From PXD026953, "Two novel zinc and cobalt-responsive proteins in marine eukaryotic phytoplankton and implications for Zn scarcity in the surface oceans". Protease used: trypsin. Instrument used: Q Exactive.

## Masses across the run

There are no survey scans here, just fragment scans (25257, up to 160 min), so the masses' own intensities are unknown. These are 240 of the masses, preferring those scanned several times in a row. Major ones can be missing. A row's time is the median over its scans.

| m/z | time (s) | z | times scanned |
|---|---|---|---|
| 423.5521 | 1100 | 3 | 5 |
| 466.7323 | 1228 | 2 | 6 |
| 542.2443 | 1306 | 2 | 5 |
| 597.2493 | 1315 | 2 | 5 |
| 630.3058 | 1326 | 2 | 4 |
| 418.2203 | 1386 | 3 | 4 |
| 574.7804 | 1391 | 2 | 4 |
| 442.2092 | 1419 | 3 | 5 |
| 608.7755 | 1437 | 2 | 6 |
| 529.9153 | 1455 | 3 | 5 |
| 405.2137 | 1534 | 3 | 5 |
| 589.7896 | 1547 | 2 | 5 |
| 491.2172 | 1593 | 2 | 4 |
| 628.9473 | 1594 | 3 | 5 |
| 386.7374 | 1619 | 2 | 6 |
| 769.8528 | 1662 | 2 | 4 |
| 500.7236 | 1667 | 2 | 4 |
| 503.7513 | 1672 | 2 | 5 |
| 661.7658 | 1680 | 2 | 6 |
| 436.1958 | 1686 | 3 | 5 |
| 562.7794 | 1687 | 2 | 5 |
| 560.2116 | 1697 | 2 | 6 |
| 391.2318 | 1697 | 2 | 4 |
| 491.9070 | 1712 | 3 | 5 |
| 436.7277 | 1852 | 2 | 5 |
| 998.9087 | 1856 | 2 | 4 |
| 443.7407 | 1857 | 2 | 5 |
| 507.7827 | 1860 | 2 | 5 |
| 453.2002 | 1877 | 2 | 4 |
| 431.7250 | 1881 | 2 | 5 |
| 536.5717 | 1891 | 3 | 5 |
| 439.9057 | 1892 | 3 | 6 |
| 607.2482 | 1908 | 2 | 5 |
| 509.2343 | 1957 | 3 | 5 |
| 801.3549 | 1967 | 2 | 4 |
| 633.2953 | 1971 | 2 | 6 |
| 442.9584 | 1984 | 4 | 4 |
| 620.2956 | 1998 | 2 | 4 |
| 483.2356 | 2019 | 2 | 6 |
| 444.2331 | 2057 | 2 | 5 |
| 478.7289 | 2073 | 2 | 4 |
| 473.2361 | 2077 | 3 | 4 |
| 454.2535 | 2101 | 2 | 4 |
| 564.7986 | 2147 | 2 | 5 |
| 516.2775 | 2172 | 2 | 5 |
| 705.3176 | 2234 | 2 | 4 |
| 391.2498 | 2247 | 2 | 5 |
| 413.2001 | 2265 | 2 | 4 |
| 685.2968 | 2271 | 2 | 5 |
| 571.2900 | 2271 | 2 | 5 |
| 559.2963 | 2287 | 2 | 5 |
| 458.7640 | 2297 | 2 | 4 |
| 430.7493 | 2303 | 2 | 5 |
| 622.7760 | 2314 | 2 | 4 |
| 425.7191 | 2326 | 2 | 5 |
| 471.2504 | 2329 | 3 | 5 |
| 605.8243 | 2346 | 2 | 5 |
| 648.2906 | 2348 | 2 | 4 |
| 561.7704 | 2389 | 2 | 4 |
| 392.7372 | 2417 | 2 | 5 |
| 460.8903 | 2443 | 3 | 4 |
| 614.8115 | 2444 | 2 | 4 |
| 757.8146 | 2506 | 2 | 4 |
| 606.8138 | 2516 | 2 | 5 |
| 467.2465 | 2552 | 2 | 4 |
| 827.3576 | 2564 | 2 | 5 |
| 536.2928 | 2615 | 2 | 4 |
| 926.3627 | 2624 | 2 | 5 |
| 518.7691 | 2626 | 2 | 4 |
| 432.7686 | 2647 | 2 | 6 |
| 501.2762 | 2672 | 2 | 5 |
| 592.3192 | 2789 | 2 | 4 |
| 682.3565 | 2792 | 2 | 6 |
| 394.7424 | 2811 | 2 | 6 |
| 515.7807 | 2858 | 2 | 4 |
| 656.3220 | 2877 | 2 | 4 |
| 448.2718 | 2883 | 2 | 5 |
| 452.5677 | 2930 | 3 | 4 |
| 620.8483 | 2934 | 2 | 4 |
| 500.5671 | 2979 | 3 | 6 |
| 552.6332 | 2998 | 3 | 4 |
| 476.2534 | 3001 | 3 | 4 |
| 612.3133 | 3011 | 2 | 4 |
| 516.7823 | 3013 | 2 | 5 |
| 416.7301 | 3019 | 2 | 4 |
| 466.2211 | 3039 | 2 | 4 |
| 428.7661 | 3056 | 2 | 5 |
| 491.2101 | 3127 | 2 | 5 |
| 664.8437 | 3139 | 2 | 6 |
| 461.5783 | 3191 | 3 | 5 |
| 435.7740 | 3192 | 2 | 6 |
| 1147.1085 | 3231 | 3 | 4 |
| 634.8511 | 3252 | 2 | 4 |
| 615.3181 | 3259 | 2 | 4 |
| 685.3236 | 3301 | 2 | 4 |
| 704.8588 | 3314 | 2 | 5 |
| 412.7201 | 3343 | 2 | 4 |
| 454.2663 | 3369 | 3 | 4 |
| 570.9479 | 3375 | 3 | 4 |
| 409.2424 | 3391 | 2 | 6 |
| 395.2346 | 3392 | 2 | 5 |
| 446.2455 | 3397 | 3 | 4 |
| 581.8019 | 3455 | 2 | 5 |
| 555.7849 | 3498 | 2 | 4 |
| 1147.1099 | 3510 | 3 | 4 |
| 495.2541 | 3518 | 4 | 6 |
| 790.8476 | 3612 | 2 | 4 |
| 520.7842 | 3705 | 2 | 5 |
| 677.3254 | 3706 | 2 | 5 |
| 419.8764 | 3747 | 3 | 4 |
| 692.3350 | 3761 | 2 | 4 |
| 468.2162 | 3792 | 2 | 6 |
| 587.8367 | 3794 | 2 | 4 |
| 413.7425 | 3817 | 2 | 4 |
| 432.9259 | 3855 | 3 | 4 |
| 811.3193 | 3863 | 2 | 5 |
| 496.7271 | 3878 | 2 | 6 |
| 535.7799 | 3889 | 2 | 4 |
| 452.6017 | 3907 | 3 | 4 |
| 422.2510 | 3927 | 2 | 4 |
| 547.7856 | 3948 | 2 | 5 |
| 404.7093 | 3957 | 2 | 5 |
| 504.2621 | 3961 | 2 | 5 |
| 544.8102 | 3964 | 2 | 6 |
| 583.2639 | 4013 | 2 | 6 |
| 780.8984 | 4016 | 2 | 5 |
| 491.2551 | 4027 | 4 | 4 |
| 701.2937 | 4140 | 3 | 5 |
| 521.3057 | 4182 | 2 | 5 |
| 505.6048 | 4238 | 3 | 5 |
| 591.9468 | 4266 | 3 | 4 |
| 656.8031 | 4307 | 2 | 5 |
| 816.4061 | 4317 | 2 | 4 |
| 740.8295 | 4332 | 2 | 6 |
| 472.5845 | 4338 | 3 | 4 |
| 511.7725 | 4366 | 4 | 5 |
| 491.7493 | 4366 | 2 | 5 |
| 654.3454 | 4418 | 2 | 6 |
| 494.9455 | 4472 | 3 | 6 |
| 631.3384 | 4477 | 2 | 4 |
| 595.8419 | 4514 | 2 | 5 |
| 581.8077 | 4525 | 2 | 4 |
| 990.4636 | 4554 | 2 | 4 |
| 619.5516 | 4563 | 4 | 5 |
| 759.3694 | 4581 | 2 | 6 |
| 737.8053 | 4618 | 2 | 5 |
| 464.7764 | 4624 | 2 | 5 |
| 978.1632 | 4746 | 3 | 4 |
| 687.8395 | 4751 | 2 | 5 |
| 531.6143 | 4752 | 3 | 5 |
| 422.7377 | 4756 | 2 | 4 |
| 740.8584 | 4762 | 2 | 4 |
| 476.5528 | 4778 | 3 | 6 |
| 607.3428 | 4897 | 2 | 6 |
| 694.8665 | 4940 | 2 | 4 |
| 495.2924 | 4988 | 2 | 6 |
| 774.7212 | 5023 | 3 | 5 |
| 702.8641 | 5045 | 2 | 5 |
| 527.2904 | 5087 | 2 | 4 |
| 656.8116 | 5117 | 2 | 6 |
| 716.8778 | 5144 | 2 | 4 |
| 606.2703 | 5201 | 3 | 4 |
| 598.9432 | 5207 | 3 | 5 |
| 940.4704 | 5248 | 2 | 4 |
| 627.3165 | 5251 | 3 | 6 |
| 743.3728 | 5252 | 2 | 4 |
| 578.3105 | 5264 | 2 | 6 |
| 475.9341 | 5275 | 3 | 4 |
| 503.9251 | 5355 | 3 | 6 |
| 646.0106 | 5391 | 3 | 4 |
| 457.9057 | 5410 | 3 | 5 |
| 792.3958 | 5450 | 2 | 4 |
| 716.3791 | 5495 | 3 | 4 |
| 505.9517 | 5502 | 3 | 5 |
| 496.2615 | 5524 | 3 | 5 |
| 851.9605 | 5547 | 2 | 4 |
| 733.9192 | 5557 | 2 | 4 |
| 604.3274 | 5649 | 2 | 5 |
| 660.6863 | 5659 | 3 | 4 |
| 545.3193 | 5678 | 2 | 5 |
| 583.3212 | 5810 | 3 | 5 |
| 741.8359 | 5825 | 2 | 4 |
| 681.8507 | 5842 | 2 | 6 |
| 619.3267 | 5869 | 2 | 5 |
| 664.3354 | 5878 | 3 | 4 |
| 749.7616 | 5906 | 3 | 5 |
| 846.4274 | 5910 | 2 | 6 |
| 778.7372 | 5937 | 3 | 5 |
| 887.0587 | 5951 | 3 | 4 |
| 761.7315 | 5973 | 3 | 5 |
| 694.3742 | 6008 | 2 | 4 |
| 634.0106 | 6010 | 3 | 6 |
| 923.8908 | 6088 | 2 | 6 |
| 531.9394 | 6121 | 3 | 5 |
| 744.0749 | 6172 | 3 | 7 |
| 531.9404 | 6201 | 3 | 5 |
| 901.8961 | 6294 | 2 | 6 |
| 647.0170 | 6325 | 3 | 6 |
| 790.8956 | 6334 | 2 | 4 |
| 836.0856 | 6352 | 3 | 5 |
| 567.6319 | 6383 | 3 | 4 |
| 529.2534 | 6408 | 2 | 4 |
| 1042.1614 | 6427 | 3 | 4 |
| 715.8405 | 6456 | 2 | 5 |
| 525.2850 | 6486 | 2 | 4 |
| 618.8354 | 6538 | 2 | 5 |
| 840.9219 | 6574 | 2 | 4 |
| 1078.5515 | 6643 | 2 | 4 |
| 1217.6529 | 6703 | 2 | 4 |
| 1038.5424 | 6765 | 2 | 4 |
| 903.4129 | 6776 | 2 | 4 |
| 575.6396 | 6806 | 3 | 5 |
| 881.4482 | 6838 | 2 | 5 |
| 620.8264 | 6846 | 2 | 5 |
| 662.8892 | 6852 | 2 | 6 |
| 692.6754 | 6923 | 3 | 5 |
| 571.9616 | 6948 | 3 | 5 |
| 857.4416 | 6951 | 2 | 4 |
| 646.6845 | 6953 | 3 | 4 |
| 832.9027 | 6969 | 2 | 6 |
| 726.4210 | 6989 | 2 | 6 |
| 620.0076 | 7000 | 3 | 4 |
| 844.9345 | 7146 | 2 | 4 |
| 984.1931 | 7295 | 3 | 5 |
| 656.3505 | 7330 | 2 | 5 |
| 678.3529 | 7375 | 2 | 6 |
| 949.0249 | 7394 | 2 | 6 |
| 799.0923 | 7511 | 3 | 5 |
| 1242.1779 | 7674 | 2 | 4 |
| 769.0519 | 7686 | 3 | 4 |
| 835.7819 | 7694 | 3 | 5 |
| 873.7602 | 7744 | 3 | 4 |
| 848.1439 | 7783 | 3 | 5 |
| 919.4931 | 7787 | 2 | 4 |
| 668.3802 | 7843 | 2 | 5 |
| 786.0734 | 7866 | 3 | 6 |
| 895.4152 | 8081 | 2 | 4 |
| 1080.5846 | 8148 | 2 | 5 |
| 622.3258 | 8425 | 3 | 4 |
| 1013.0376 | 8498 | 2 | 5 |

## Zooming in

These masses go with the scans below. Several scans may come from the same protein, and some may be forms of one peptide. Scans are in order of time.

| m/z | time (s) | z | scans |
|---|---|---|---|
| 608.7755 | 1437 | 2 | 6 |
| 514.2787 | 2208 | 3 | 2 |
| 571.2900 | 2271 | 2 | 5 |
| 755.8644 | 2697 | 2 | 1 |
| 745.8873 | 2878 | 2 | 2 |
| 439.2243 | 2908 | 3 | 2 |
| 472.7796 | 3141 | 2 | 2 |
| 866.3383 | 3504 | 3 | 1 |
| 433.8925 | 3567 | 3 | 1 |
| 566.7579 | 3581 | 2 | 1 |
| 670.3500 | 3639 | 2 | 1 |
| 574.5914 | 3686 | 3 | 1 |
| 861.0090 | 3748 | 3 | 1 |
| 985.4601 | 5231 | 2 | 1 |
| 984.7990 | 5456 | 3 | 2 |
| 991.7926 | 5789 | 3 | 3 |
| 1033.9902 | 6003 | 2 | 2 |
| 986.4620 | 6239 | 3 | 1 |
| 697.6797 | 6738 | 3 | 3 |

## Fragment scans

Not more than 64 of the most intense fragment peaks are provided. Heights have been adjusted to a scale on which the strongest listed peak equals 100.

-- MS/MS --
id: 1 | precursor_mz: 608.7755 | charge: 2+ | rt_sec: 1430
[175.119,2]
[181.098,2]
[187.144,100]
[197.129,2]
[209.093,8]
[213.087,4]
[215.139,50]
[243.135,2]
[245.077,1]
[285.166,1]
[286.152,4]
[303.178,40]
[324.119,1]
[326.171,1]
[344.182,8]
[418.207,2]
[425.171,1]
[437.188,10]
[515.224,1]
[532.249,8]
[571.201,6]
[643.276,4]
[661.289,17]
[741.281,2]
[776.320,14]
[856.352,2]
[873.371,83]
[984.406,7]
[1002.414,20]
Fragment annotation:
| m/z | ion |
|---|---|
| 175.119 | y1 +R |
| 303.178 | y2 +Q |
| 418.207 | y3 +D |
| 532.249 | y4 +N |
| 661.289 | y5 +E |
| 776.320 | y6 +D |
| 873.371 | y7 +P |
| 437.188 | y7++ |
| 1002.414 | y8 +E |
| 215.139 | b2 +TL |
| 344.182 | b3 +E |
| 285.166 | y2-H2O |
| 286.152 | y2-NH3 |
| 515.224 | y4-NH3 |
| 643.276 | y5-H2O |
| 856.352 | y7-NH3 |
| 984.406 | y8-H2O |
| 197.129 | b2-H2O |
| 326.171 | b3-H2O |
| 187.144 | a2 |
| 213.087 | internal PD |
| 243.135 | internal LE |
| 245.077 | internal DE |
| 571.201 | internal PDEND |
Top hit: TLEPDENDQR, probability 0.99

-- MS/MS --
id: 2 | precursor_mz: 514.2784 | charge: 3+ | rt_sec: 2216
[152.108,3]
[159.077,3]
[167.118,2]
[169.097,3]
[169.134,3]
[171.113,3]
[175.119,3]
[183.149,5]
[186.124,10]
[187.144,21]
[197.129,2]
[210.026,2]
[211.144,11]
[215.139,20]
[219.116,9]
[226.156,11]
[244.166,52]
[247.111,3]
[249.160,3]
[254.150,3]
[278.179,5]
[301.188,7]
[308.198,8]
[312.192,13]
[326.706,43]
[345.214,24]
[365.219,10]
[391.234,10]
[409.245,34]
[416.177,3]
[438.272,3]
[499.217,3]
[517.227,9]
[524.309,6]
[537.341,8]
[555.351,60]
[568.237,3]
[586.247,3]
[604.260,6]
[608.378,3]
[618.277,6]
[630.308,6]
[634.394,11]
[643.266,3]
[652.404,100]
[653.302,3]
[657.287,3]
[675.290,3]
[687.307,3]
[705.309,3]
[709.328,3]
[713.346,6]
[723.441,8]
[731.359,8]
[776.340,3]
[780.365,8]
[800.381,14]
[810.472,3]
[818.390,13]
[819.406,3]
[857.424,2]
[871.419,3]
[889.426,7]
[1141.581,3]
Fragment annotation:
| m/z | ion |
|---|---|
| 244.166 | y2 +PK |
| 345.214 | y3 +T |
| 555.351 | y5 +PL |
| 278.179 | y5++ |
| 652.404 | y6 +P |
| 326.706 | y6++ |
| 723.441 | y7 +A |
| 810.472 | y8 +S |
| 1141.581 | y11 +DDT |
| 215.139 | b2 +LT |
| 630.308 | b6 |
| 731.359 | b7 +T |
| 818.390 | b8 +S |
| 889.426 | b9 +A |
| 226.156 | y2-H2O |
| 537.341 | y5-H2O |
| 634.394 | y6-H2O |
| 197.129 | b2-H2O |
| 254.150 | b3-H2O |
| 713.346 | b7-H2O |
| 800.381 | b8-H2O |
| 871.419 | b9-H2O |
| 187.144 | a2 |
| 159.077 | internal TG |
| 169.097 | internal AP |
| 183.149 | internal PL-CO |
| 186.124 | internal GK |
| 211.144 | internal PL |
| 308.198 | internal PPL |
| 312.192 | internal PLT |
| 409.245 | internal PPLT |
| 416.177 | internal GKDD |
Top hit: LTGKDDTSAPPLTPK, probability 0.99

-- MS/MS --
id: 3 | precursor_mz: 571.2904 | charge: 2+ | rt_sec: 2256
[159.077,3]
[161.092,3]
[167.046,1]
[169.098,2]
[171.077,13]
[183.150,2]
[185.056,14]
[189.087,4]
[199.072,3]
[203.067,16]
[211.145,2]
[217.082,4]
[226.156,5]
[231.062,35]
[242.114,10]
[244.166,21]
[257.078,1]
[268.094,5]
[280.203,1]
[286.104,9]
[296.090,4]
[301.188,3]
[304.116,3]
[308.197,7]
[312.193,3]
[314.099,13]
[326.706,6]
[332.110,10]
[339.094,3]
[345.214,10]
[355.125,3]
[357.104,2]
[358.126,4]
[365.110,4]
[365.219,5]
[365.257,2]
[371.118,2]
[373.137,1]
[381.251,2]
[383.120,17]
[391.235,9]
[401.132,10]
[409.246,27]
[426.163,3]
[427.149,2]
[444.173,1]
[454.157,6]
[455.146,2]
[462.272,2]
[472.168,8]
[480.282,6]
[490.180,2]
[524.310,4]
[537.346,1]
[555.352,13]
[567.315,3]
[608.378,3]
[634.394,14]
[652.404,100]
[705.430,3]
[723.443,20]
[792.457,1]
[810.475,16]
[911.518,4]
Relative to scan 2, the neutral mass is about 399.25 Da lighter. Recurring here: that scan's y2, y3, y5, y6, y6++, y7 and y8. Shifted by that mass: scan 2's b6 to 231.062 (b2 here), b7 to 332.110 (b3 here), b9 to 490.180 (b5 here).
Fragment annotation:
| m/z | ion |
|---|---|
| 244.166 | y2 +PK |
| 345.214 | y3 +T |
| 555.352 | y5 +PL |
| 652.404 | y6 +P |
| 326.706 | y6++ |
| 723.443 | y7 +A |
| 810.475 | y8 +S |
| 911.518 | y9 +T |
| 231.062 | b2 +DD |
| 332.110 | b3 +T |
| 490.180 | b5 +SA |
| 226.156 | y2-H2O |
| 537.346 | y5-H2O |
| 634.394 | y6-H2O |
| 705.430 | y7-H2O |
| 792.457 | y8-H2O |
| 314.099 | b3-H2O |
| 401.132 | b4-H2O |
| 472.168 | b5-H2O |
| 203.067 | a2 |
| 304.116 | a3 |
| 159.077 | internal SA |
| 161.092 | internal TS-CO |
| 169.098 | internal AP |
| 171.077 | internal TS-H2O |
| 183.150 | internal PL-CO |
| 189.087 | internal TS |
| 199.072 | internal DT-H2O |
| 211.145 | internal PL |
| 217.082 | internal DT |
| 308.197 | internal PPL |
| 312.193 | internal PLT |
| 409.246 | internal PPLT |
Top hit: DDTSAPPLTPK, probability 0.99

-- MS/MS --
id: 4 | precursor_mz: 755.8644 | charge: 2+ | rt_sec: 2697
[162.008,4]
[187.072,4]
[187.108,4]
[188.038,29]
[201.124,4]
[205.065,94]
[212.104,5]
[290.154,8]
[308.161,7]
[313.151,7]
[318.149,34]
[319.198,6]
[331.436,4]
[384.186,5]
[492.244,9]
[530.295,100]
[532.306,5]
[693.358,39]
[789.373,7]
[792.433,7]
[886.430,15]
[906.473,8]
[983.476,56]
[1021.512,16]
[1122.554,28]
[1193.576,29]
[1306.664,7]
Fragment annotation:
| m/z | ion |
|---|---|
| 319.198 | y3 +TAK |
| 530.295 | y5 +PN |
| 693.358 | y6 +Y |
| 792.433 | y7 +V |
| 906.473 | y8 +N |
| 1122.554 | y10 +TD |
| 1193.576 | y11 +A |
| 1306.664 | y12 +I |
| 205.065 | b2 +GM(ox) |
| 318.149 | b3 +I |
| 201.124 | y2-NH3 |
| 290.154 | a3 |
| 212.104 | internal PN |
| 313.151 | internal PNT |
| 384.186 | internal PNTA |
Top hit: GM(ox)IATDNVYPNTAK, probability 0.99

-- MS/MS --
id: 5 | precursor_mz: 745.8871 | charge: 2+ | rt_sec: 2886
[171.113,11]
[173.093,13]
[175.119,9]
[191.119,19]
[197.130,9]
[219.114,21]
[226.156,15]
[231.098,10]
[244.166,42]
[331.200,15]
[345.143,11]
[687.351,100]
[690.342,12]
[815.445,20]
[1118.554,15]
Fragment annotation:
| m/z | ion |
|---|---|
| 244.166 | y2 +PK |
| 331.200 | y3 +S |
| 687.351 | y6 +PVC(cam) |
| 815.445 | y7 +K |
| 219.114 | b2 +FA |
| 226.156 | y2-H2O |
| 191.119 | a2 |
| 173.093 | internal AT |
| 197.130 | internal PV |
| 231.098 | internal TE |
| 345.143 | internal TEN |
Top hit: FATENLKPVC(cam)SPK, probability 0.90

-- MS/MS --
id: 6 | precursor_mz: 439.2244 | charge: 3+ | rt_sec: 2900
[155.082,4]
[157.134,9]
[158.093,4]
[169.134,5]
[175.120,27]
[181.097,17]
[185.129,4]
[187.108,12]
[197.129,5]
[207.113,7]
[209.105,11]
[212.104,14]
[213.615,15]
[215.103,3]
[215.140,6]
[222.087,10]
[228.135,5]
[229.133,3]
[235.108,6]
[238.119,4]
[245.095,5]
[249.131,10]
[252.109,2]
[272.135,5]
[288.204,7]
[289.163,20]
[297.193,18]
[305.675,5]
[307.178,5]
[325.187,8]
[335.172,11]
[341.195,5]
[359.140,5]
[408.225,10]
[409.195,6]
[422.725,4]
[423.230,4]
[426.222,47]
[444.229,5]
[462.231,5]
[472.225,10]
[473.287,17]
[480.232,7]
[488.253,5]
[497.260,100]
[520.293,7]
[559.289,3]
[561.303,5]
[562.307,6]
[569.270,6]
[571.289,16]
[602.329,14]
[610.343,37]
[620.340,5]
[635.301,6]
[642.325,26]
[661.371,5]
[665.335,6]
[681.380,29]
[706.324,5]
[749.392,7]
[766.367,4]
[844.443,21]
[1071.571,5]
Fragment annotation:
| m/z | ion |
|---|---|
| 175.120 | y1 +R |
| 289.163 | y2 +N |
| 426.222 | y3 +H |
| 213.615 | y3++ |
| 497.260 | y4 +A |
| 249.131 | y4++ |
| 610.343 | y5 +I |
| 305.675 | y5++ |
| 681.380 | y6 +A |
| 341.195 | y6++ |
| 844.443 | y7 +Y |
| 422.725 | y7++ |
| 1071.571 | y10 +GGI |
| 245.095 | b2 +M(ox)P |
| 359.140 | b4 +GG |
| 472.225 | b5 +I |
| 706.324 | b7 +YA |
| 158.093 | y1-NH3 |
| 272.135 | y2-NH3 |
| 409.195 | y3-NH3 |
| 480.232 | y4-NH3 |
| 181.097 | b2-CH4SO |
| 238.119 | b3-CH4SO |
| 408.225 | b5-CH4SO |
| 571.289 | b6-CH4SO |
| 642.325 | b7-CH4SO |
| 444.229 | a5 |
| 155.082 | internal PG |
| 157.134 | internal AI-CO |
| 185.129 | internal AI |
| 207.113 | internal YA-CO |
| 209.105 | internal AH |
| 212.104 | internal PGG |
| 228.135 | internal GGI |
| 235.108 | internal YA |
| 252.109 | internal HN |
| 325.187 | internal PGGI |
| 488.253 | internal PGGIY |
| 559.289 | internal PGGIYA |
| 423.230 | y7++ iso1 |
Top hit: M(ox)PGGIYAIAHNR, probability 0.99

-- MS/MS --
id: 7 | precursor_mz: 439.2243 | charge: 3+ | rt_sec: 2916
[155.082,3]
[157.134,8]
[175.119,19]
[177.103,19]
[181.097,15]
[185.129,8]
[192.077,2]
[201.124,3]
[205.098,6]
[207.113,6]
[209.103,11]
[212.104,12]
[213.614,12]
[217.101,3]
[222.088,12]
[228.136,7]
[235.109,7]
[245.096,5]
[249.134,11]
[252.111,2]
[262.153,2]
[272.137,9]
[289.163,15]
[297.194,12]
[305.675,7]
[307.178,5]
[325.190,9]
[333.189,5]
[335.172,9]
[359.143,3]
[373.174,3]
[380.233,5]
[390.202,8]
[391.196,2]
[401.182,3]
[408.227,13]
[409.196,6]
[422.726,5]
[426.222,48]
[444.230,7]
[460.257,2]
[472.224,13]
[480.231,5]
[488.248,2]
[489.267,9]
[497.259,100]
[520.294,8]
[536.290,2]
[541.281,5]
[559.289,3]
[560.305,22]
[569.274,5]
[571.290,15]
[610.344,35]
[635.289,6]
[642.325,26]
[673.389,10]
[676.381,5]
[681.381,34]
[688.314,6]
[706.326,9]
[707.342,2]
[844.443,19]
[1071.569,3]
Same precursor as scan 6 and at about the same time. Shared peaks include scan 6's y4, y4++, y5, y5++, y6, y7, y7++ and y10.
Fragment annotation:
| m/z | ion |
|---|---|
| 175.119 | y1 +R |
| 289.163 | y2 +N |
| 426.222 | y3 +H |
| 213.614 | y3++ |
| 497.259 | y4 +A |
| 249.134 | y4++ |
| 610.344 | y5 +I |
| 305.675 | y5++ |
| 681.381 | y6 +A |
| 844.443 | y7 +Y |
| 422.726 | y7++ |
| 1071.569 | y10 +GGI |
| 536.290 | y10++ |
| 245.096 | b2 +M(ox)P |
| 359.143 | b4 +GG |
| 472.224 | b5 +I |
| 635.289 | b6 +Y |
| 706.326 | b7 +A |
| 272.137 | y2-NH3 |
| 409.196 | y3-NH3 |
| 205.098 | y3-NH3++ |
| 480.231 | y4-NH3 |
| 181.097 | b2-CH4SO |
| 408.227 | b5-CH4SO |
| 571.290 | b6-CH4SO |
| 642.325 | b7-CH4SO |
| 688.314 | b7-H2O |
| 217.101 | a2 |
| 444.230 | a5 |
| 155.082 | internal PG |
| 157.134 | internal AI-CO |
| 185.129 | internal AI |
| 207.113 | internal YA-CO |
| 209.103 | internal AH |
| 212.104 | internal PGG |
| 228.136 | internal GGI |
| 235.109 | internal YA |
| 252.111 | internal HN |
| 325.190 | internal PGGI |
| 391.196 | internal GGIY |
| 488.248 | internal PGGIY |
| 559.289 | internal PGGIYA |
Top hit: M(ox)PGGIYAIAHNR, probability 0.98

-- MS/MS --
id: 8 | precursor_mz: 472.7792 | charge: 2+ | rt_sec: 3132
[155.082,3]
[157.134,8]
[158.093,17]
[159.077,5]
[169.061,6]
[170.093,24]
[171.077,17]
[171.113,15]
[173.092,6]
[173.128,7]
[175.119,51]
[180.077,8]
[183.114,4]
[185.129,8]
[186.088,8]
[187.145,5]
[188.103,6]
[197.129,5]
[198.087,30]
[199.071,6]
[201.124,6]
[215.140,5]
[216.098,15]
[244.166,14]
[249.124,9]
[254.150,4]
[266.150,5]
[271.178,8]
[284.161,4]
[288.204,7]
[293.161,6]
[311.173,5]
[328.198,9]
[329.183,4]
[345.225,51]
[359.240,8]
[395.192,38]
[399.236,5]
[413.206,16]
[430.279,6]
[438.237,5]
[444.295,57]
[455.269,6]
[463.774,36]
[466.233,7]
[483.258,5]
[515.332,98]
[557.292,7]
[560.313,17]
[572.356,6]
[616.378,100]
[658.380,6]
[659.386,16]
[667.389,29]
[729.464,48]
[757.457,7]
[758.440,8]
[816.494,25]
Fragment annotation:
| m/z | ion |
|---|---|
| 175.119 | y1 +R |
| 288.204 | y2 +I |
| 345.225 | y3 +G |
| 444.295 | y4 +V |
| 515.332 | y5 +A |
| 616.378 | y6 +T |
| 729.464 | y7 +L |
| 816.494 | y8 +S |
| 216.098 | b2 +QS |
| 329.183 | b3 +L |
| 158.093 | y1-NH3 |
| 271.178 | y2-NH3 |
| 328.198 | y3-NH3 |
| 198.087 | b2-H2O |
| 199.071 | b2-NH3 |
| 311.173 | b3-H2O |
| 413.206 | b4-NH3 |
| 483.258 | b5-H2O |
| 188.103 | a2 |
| 463.774 | prec-H2O++ |
| 155.082 | internal TA-H2O |
| 171.113 | internal AV |
| 173.092 | internal TA |
| 173.128 | internal SL-CO |
| 183.114 | internal SL-H2O |
| 187.145 | internal LT-CO |
| 197.129 | internal LT-H2O |
| 201.124 | internal SL |
| 215.140 | internal LT |
Top hit: QSLTAVGIR, probability 0.99

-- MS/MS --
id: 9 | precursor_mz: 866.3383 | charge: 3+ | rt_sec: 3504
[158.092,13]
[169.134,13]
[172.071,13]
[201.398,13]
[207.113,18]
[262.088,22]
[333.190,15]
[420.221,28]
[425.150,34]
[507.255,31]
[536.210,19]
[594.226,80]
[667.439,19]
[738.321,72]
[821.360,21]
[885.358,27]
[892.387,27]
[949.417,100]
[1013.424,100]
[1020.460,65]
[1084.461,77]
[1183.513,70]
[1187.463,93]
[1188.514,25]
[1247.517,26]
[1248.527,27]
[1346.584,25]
Fragment annotation:
| m/z | ion |
|---|---|
| 333.190 | y3 +GTR |
| 420.221 | y4 +S |
| 507.255 | y5 +S |
| 738.321 | y7 +C(cam)A |
| 885.358 | y8 +M(ox) |
| 1013.424 | y10 +GA |
| 1084.461 | y11 +A |
| 1247.517 | y12 +Y |
| 262.088 | b2 +M(ox)N |
| 425.150 | b3 +Y |
| 1187.463 | b10 |
| 158.092 | y1-NH3 |
| 821.360 | y8-CH4SO |
| 949.417 | y10-CH4SO |
| 1020.460 | y11-CH4SO |
| 1346.584 | y13-CH4SO |
| 172.071 | internal GN |
| 1248.527 | y12 iso1 |
Top hit: M(ox)NYQDNYGNAYYAGAM(ox)C(cam)ASSGTR, probability 0.99

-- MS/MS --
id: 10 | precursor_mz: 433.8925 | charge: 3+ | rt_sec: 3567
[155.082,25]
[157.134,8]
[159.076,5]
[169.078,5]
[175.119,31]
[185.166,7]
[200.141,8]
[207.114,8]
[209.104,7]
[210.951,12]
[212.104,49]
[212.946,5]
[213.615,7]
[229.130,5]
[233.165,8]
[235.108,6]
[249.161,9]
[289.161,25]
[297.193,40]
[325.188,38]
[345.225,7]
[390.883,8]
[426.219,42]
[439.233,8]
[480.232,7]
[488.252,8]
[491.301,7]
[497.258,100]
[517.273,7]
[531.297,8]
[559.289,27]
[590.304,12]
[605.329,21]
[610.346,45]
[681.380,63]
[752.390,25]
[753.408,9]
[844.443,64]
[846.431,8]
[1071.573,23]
Against scan 7, the neutral mass is about 16.00 Da lighter. Recurring here: scan 7's y2, y3, y3++, y4, y5, y6, y7 and y10.
Fragment annotation:
| m/z | ion |
|---|---|
| 175.119 | y1 +R |
| 289.161 | y2 +N |
| 426.219 | y3 +H |
| 213.615 | y3++ |
| 497.258 | y4 +A |
| 610.346 | y5 +I |
| 681.380 | y6 +A |
| 844.443 | y7 +Y |
| 1071.573 | y10 +GGI |
| 480.232 | y4-NH3 |
| 155.082 | internal PG |
| 207.114 | internal YA-CO |
| 209.104 | internal AH |
| 212.104 | internal PGG |
| 235.108 | internal YA |
| 325.188 | internal PGGI |
| 488.252 | internal PGGIY |
| 559.289 | internal PGGIYA |
Top hit: MPGGIYAIAHNR, probability 0.99

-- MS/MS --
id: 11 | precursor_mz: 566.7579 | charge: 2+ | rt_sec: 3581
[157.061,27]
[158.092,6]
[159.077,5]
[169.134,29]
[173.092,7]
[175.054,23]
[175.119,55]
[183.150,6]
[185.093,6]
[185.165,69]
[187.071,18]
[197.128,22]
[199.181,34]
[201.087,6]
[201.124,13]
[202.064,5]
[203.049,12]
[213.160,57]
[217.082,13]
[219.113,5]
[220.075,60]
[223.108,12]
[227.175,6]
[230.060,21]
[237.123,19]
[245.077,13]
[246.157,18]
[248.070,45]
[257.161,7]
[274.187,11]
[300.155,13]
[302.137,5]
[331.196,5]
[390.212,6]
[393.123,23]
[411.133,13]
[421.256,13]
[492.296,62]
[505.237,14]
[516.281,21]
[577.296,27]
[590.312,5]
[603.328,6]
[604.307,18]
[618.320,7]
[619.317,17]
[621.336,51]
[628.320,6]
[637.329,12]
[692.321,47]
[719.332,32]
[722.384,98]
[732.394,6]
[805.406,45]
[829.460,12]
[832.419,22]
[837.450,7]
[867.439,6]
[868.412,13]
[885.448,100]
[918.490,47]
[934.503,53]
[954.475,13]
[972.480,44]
Fragment annotation:
| m/z | ion |
|---|---|
| 175.119 | y1 +R |
| 274.187 | y2 +V |
| 421.256 | y3 +F |
| 492.296 | y4 +A |
| 621.336 | y5 +E |
| 722.384 | y6 +T |
| 885.448 | y7 +Y |
| 972.480 | y8 +S |
| 248.070 | b2 +C(cam)S |
| 411.133 | b3 +Y |
| 158.092 | y1-NH3 |
| 257.161 | y2-NH3 |
| 603.328 | y5-H2O |
| 604.307 | y5-NH3 |
| 867.439 | y7-H2O |
| 954.475 | y8-H2O |
| 230.060 | b2-H2O |
| 393.123 | b3-H2O |
| 220.075 | a2 |
| 173.092 | internal EA-CO |
| 201.087 | internal EA |
| 219.113 | internal AF |
| 302.137 | internal TEA |
Top hit: C(cam)SYTEAFVR, probability 0.99
Apparently also in the isolation window: VIIIDTTEAR, 2+, precursor 565.83. Ions: b2 213.160, y2 246.157, y5 577.296, y6 692.321, y7 805.406, y8 918.490

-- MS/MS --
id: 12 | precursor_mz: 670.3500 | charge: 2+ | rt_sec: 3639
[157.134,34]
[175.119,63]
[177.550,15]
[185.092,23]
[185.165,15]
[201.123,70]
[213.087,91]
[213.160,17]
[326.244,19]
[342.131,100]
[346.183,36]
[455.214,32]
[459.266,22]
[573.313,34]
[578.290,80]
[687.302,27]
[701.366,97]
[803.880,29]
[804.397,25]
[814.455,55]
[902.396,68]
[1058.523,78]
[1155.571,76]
Fragment annotation:
| m/z | ion |
|---|---|
| 175.119 | y1 +R |
| 346.183 | y4 +GGG |
| 459.266 | y5 +L |
| 573.313 | y6 +N |
| 701.366 | y7 +Q |
| 814.455 | y8 +I |
| 1058.523 | y10 +DE |
| 1155.571 | y11 +P |
| 578.290 | y11++ |
| 157.134 | a2 |
| 185.092 | internal PD-CO |
| 213.087 | internal PD |
| 342.131 | internal PDE |
| 455.214 | internal PDEI |
Top hit: IAPDEIQNLGGGR, probability 0.99

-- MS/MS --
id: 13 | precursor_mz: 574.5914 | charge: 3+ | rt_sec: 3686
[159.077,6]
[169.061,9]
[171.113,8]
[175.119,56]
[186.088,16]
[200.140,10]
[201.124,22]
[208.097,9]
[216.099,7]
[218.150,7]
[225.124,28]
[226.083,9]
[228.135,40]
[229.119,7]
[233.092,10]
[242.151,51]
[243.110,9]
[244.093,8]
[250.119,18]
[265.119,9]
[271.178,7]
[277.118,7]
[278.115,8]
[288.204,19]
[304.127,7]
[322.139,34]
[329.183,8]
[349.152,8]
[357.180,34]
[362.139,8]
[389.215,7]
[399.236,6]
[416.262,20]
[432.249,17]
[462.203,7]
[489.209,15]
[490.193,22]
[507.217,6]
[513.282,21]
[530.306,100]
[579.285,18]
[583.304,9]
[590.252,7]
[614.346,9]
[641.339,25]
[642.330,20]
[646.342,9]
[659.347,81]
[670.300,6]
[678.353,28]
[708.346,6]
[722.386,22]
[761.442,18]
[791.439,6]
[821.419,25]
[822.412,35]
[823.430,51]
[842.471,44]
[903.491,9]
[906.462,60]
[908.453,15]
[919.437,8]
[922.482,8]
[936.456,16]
Fragment annotation:
| m/z | ion |
|---|---|
| 175.119 | y1 +R |
| 288.204 | y2 +I |
| 416.262 | y3 +Q |
| 530.306 | y4 +N |
| 659.347 | y5 +E |
| 822.412 | y6 +Y |
| 936.456 | y7 +N |
| 159.077 | b2 +TG |
| 322.139 | b3 +Y |
| 507.217 | b5 +AN |
| 271.178 | y2-NH3 |
| 399.236 | y3-NH3 |
| 513.282 | y4-NH3 |
| 641.339 | y5-H2O |
| 919.437 | y7-NH3 |
| 304.127 | b3-H2O |
| 489.209 | b5-H2O |
| 490.193 | b5-NH3 |
| 186.088 | internal AN |
| 216.099 | internal EN-CO |
| 226.083 | internal EN-H2O |
| 242.151 | internal QI |
| 243.110 | internal NQ |
| 244.093 | internal EN |
| 250.119 | internal NY-CO |
| 278.115 | internal NY |
| 349.152 | internal YAN |
Top hit: TGYANYDNYENQIR at M+1, probability 0.99

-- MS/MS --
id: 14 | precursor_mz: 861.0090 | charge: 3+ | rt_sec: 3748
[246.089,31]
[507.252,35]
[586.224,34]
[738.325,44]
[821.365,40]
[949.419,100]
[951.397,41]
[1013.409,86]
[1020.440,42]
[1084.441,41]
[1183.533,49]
Compared with scan 9, the neutral mass is about 15.99 Da lighter. Shared peaks include that scan's y5, y7, y10 and y11.
Fragment annotation:
| m/z | ion |
|---|---|
| 507.252 | y5 |
| 738.325 | y7 +C(cam)A |
| 1013.409 | y10 +GAM(ox) |
| 1084.441 | y11 +A |
| 246.089 | b2 +MN |
Top hit: MNYQDNYGNAYYAGAM(ox)C(cam)ASSGTR, probability 0.60

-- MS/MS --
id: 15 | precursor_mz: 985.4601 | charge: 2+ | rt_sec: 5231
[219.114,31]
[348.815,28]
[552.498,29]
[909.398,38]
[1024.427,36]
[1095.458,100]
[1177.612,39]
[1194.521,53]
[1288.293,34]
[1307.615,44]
Fragment annotation:
| m/z | ion |
|---|---|
| 909.398 | y8 |
| 1024.427 | y9 +D |
| 1095.458 | y10 +A |
| 1194.521 | y11 +V |
| 1307.615 | y12 +L |
| 219.114 | b2 +FA |
Top hit: FAGSATQLVADVDC(cam)TTEGK, probability 0.90

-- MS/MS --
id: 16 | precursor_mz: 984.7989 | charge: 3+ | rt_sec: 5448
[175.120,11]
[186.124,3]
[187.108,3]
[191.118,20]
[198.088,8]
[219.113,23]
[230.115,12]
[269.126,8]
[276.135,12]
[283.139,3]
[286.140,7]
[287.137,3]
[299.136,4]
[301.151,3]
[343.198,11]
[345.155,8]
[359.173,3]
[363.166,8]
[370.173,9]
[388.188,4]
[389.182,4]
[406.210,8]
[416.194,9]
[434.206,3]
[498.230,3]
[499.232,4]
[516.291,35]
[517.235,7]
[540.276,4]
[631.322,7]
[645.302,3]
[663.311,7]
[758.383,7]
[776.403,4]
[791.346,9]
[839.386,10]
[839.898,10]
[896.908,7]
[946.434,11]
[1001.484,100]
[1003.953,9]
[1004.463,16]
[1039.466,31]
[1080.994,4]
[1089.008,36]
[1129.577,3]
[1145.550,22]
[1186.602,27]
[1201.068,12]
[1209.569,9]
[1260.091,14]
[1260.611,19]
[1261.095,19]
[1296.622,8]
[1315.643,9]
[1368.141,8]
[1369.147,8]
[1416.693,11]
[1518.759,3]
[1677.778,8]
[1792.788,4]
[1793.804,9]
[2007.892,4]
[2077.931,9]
Fragment annotation:
| m/z | ion |
|---|---|
| 175.120 | y1 +R |
| 516.291 | y5 |
| 631.322 | y6 +D |
| 791.346 | y7 +C(cam) |
| 1001.484 | y9 +PL |
| 1129.577 | y10 +K |
| 1186.602 | y11 +G |
| 1315.643 | y12 +E |
| 1416.693 | y13 +T |
| 1677.778 | y15 +C(cam)T |
| 839.386 | y15++ |
| 1792.788 | y16 +D |
| 896.908 | y16++ |
| 946.434 | y17++ +V |
| 1003.953 | y18++ +D |
| 2077.931 | y19 +A |
| 1039.466 | y19++ |
| 1089.008 | y20++ +V |
| 1145.550 | y21++ +L |
| 1209.569 | y22++ +Q |
| 1260.091 | y23++ +T |
| 219.113 | b2 +FA |
| 276.135 | b3 +G |
| 363.166 | b4 +S |
| 434.206 | b5 +A |
| 663.311 | b7 +TQ |
| 776.403 | b8 +L |
| 1201.068 | y22-NH3++ |
| 345.155 | b4-H2O |
| 416.194 | b5-H2O |
| 517.235 | b6-H2O |
| 645.302 | b7-H2O |
| 758.383 | b8-H2O |
| 191.118 | a2 |
| 406.210 | a5 |
| 186.124 | internal GK |
| 230.115 | internal TQ |
| 283.139 | internal ATQ-H2O |
| 286.140 | internal VAD |
| 287.137 | internal AGSA |
| 301.151 | internal ATQ |
| 343.198 | internal TQL |
| 1004.463 | y18++ iso1 |
Top hit: FAGSATQLVADVDC(cam)TTEGKPLC(cam)DANGVR, probability 0.99

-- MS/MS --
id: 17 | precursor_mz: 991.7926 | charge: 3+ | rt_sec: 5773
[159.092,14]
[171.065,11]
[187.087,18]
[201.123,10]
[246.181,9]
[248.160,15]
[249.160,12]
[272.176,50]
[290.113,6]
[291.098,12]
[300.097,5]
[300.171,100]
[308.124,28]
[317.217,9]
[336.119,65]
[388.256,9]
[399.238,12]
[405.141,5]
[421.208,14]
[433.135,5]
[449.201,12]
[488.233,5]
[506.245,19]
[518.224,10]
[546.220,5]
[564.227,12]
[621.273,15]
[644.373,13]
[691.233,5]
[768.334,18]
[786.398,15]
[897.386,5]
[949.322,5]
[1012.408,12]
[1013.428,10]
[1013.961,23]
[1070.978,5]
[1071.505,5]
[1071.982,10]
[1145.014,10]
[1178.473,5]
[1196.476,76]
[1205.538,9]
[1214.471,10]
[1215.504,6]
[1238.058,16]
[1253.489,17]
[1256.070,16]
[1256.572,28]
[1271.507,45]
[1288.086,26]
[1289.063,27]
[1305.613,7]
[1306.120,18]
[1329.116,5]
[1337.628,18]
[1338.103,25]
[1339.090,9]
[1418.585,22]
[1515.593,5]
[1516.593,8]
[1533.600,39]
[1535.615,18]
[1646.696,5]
Fragment annotation:
| m/z | ion |
|---|---|
| 246.181 | y2 +VK |
| 317.217 | y3 +A |
| 388.256 | y4 +A |
| 644.373 | y7 +QGA |
| 786.398 | y15++ |
| 1070.978 | y20++ |
| 1288.086 | y24++ |
| 1337.628 | y25++ +V |
| 300.171 | b2 +LW |
| 399.238 | b3 +V |
| 1256.070 | y24-CH4SO++ |
| 1305.613 | y25-CH4SO++ |
| 1329.116 | y25-NH3++ |
| 272.176 | a2 |
| 159.092 | imm. W |
| 1256.572 | y24-CH4SO++ iso1 |
| 1306.120 | y25-CH4SO++ iso1 |
Top hit: LWVTGEFDSM(ox)GYPRPEFDADQGAAAVK, probability 0.90

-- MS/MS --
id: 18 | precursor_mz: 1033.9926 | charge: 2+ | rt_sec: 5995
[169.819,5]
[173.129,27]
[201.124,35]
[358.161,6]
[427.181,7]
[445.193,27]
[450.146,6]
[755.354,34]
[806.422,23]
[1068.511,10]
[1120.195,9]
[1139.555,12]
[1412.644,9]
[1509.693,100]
Fragment annotation:
| m/z | ion |
|---|---|
| 806.422 | y7 |
| 1068.511 | y9 +FD |
| 1139.555 | y10 +A |
| 1412.644 | y13 +GSE |
| 1509.693 | y14 +P |
| 755.354 | y14++ |
| 201.124 | b2 +SI |
| 445.193 | b4 +ED |
| 427.181 | b4-H2O |
| 173.129 | a2 |
| 358.161 | internal IED |
Top hit: SIEDLPGSEAFDTASC(cam)IVR, probability 0.90

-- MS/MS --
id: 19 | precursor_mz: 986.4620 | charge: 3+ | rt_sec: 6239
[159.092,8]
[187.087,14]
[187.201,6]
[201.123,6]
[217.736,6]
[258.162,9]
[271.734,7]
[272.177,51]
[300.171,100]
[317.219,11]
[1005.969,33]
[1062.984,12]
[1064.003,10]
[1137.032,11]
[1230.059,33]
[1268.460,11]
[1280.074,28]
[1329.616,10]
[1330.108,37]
Compared with scan 17, the neutral mass is about 15.99 Da lighter. Recurring here: that scan's b2 and y3. Shifted by that mass, divided by the ion's charge: that scan's y20++ to 1062.984, y24++ to 1280.074, y25++ to 1329.616.
Fragment annotation:
| m/z | ion |
|---|---|
| 317.219 | y3 +AVK |
| 1062.984 | y20++ |
| 1280.074 | y24++ |
| 1329.616 | y25++ +V |
| 300.171 | b2 +LW |
| 272.177 | a2 |
| 201.123 | internal VT |
| 159.092 | imm. W |
Top hit: LWVTGEFDSMGYPRPEFDADQGAAAVK, probability 0.60

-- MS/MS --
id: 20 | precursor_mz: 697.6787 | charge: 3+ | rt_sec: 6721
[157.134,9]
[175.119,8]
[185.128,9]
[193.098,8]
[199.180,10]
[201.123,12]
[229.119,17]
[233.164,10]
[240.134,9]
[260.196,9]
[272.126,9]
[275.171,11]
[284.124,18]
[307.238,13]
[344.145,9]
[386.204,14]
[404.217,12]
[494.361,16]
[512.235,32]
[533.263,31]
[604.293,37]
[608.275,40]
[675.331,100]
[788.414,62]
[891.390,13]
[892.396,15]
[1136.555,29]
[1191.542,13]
Fragment annotation:
| m/z | ion |
|---|---|
| 275.171 | y2 +QK |
| 404.217 | y3 +E |
| 604.293 | y5 +AE |
| 675.331 | y6 +A |
| 788.414 | y7 +I |
| 608.275 | b5 |
| 891.390 | b8 +PAD |
| 386.204 | y3-H2O |
| 233.164 | a2 |
| 157.134 | internal AL-CO |
| 185.128 | internal AL |
| 201.123 | internal DL-CO |
| 229.119 | internal DL |
| 240.134 | internal APA |
| 272.126 | internal AAE |
| 284.124 | internal PAD |
| 344.145 | internal DLD |
| 512.235 | internal PADLD |
| 892.396 | b8 iso1 |
Top hit: FLEM(ox)APADLDALIAAEEQK, probability 0.90

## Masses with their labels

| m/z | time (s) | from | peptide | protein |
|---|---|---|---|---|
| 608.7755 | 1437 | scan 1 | TLEPDENDQR | Uncharacterized protein (B8CG97) |
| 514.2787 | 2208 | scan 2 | LTGKDDTSAPPLTPK | Uncharacterized protein (B8CG97) |
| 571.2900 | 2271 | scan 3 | DDTSAPPLTPK | Uncharacterized protein (B8CG97) |
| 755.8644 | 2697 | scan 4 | GM(ox)IATDNVYPNTAK | Oxidoreductase (B8BT70) |
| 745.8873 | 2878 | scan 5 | FATENLKPVC(cam)SPK | Thioredoxin domain-containing protein (B8C4S9) |
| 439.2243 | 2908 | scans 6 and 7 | M(ox)PGGIYAIAHNR | Uncharacterized protein (B8CG97) |
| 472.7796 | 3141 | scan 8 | QSLTAVGIR | Aquaporin (B8BU47) |
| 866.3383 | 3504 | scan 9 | M(ox)NYQDNYGNAYYAGAM(ox)C(cam)ASSGTR | Uncharacterized protein (B8CBQ8) |
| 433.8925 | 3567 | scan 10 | MPGGIYAIAHNR | Uncharacterized protein (B8CG97) |
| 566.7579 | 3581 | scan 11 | C(cam)SYTEAFVR | Aquaporin (B8BU47) |
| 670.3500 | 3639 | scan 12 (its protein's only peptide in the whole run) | IAPDEIQNLGGGR | alpha-L-rhamnosidase (B8BXH5) (rests on one peptide) |
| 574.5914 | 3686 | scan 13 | TGYANYDNYENQIR at M+1 | Uncharacterized protein (B8CBQ8) |
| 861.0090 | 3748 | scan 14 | MNYQDNYGNAYYAGAM(ox)C(cam)ASSGTR (uncertain) | Uncharacterized protein (B8CBQ8), if the peptide is right |
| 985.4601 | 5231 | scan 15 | FAGSATQLVADVDC(cam)TTEGK | Thioredoxin domain-containing protein (B8C4S9) |
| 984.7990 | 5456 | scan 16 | FAGSATQLVADVDC(cam)TTEGKPLC(cam)DANGVR | Thioredoxin domain-containing protein (B8C4S9) |
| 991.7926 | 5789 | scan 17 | LWVTGEFDSM(ox)GYPRPEFDADQGAAAVK | Uncharacterized protein (B8CG97) |
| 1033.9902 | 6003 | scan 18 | SIEDLPGSEAFDTASC(cam)IVR | Oxidoreductase (B8BT70) |
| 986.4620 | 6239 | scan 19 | LWVTGEFDSMGYPRPEFDADQGAAAVK (uncertain) | Uncharacterized protein (B8CG97), if the peptide is right |
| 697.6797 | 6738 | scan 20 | FLEM(ox)APADLDALIAAEEQK | Thioredoxin domain-containing protein (B8C4S9) |

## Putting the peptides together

- Scans 1, 2, 3, 6, 7, 10 and 17: 5 peptides of Uncharacterized protein (THAPSDRAFT_25840, B8CG97, Thalassiosira pseudonana). These scans cover residues 18-32, 84-95, 135-161 and 188-197 of its 237 residues. Scan 19 may belong here too.
- Scans 4 and 18: 2 peptides of Oxidoreductase (THAPSDRAFT_1049, B8BT70, Thalassiosira pseudonana). These scans cover residues 246-264 and 294-307 of its 443 residues.
- Scans 5, 15, 16 and 20: 4 peptides of Thioredoxin domain-containing protein (THAPSDRAFT_28842, B8C4S9, Thalassiosira pseudonana). These scans cover residues 12-39, 67-79 and 95-113 of its 169 residues.
- Scans 8 and 11: 2 peptides of Aquaporin (THAPSDRAFT_2356, B8BU47, Thalassiosira pseudonana). These scans cover residues 103-111 and 187-195 of its 280 residues.
- Scans 9 and 13: 2 peptides of Uncharacterized protein (THAPSDRAFT_24710, B8CBQ8, Thalassiosira pseudonana). These scans cover residues 206-228 and 330-343 of its 426 residues. Scan 14 may belong here too.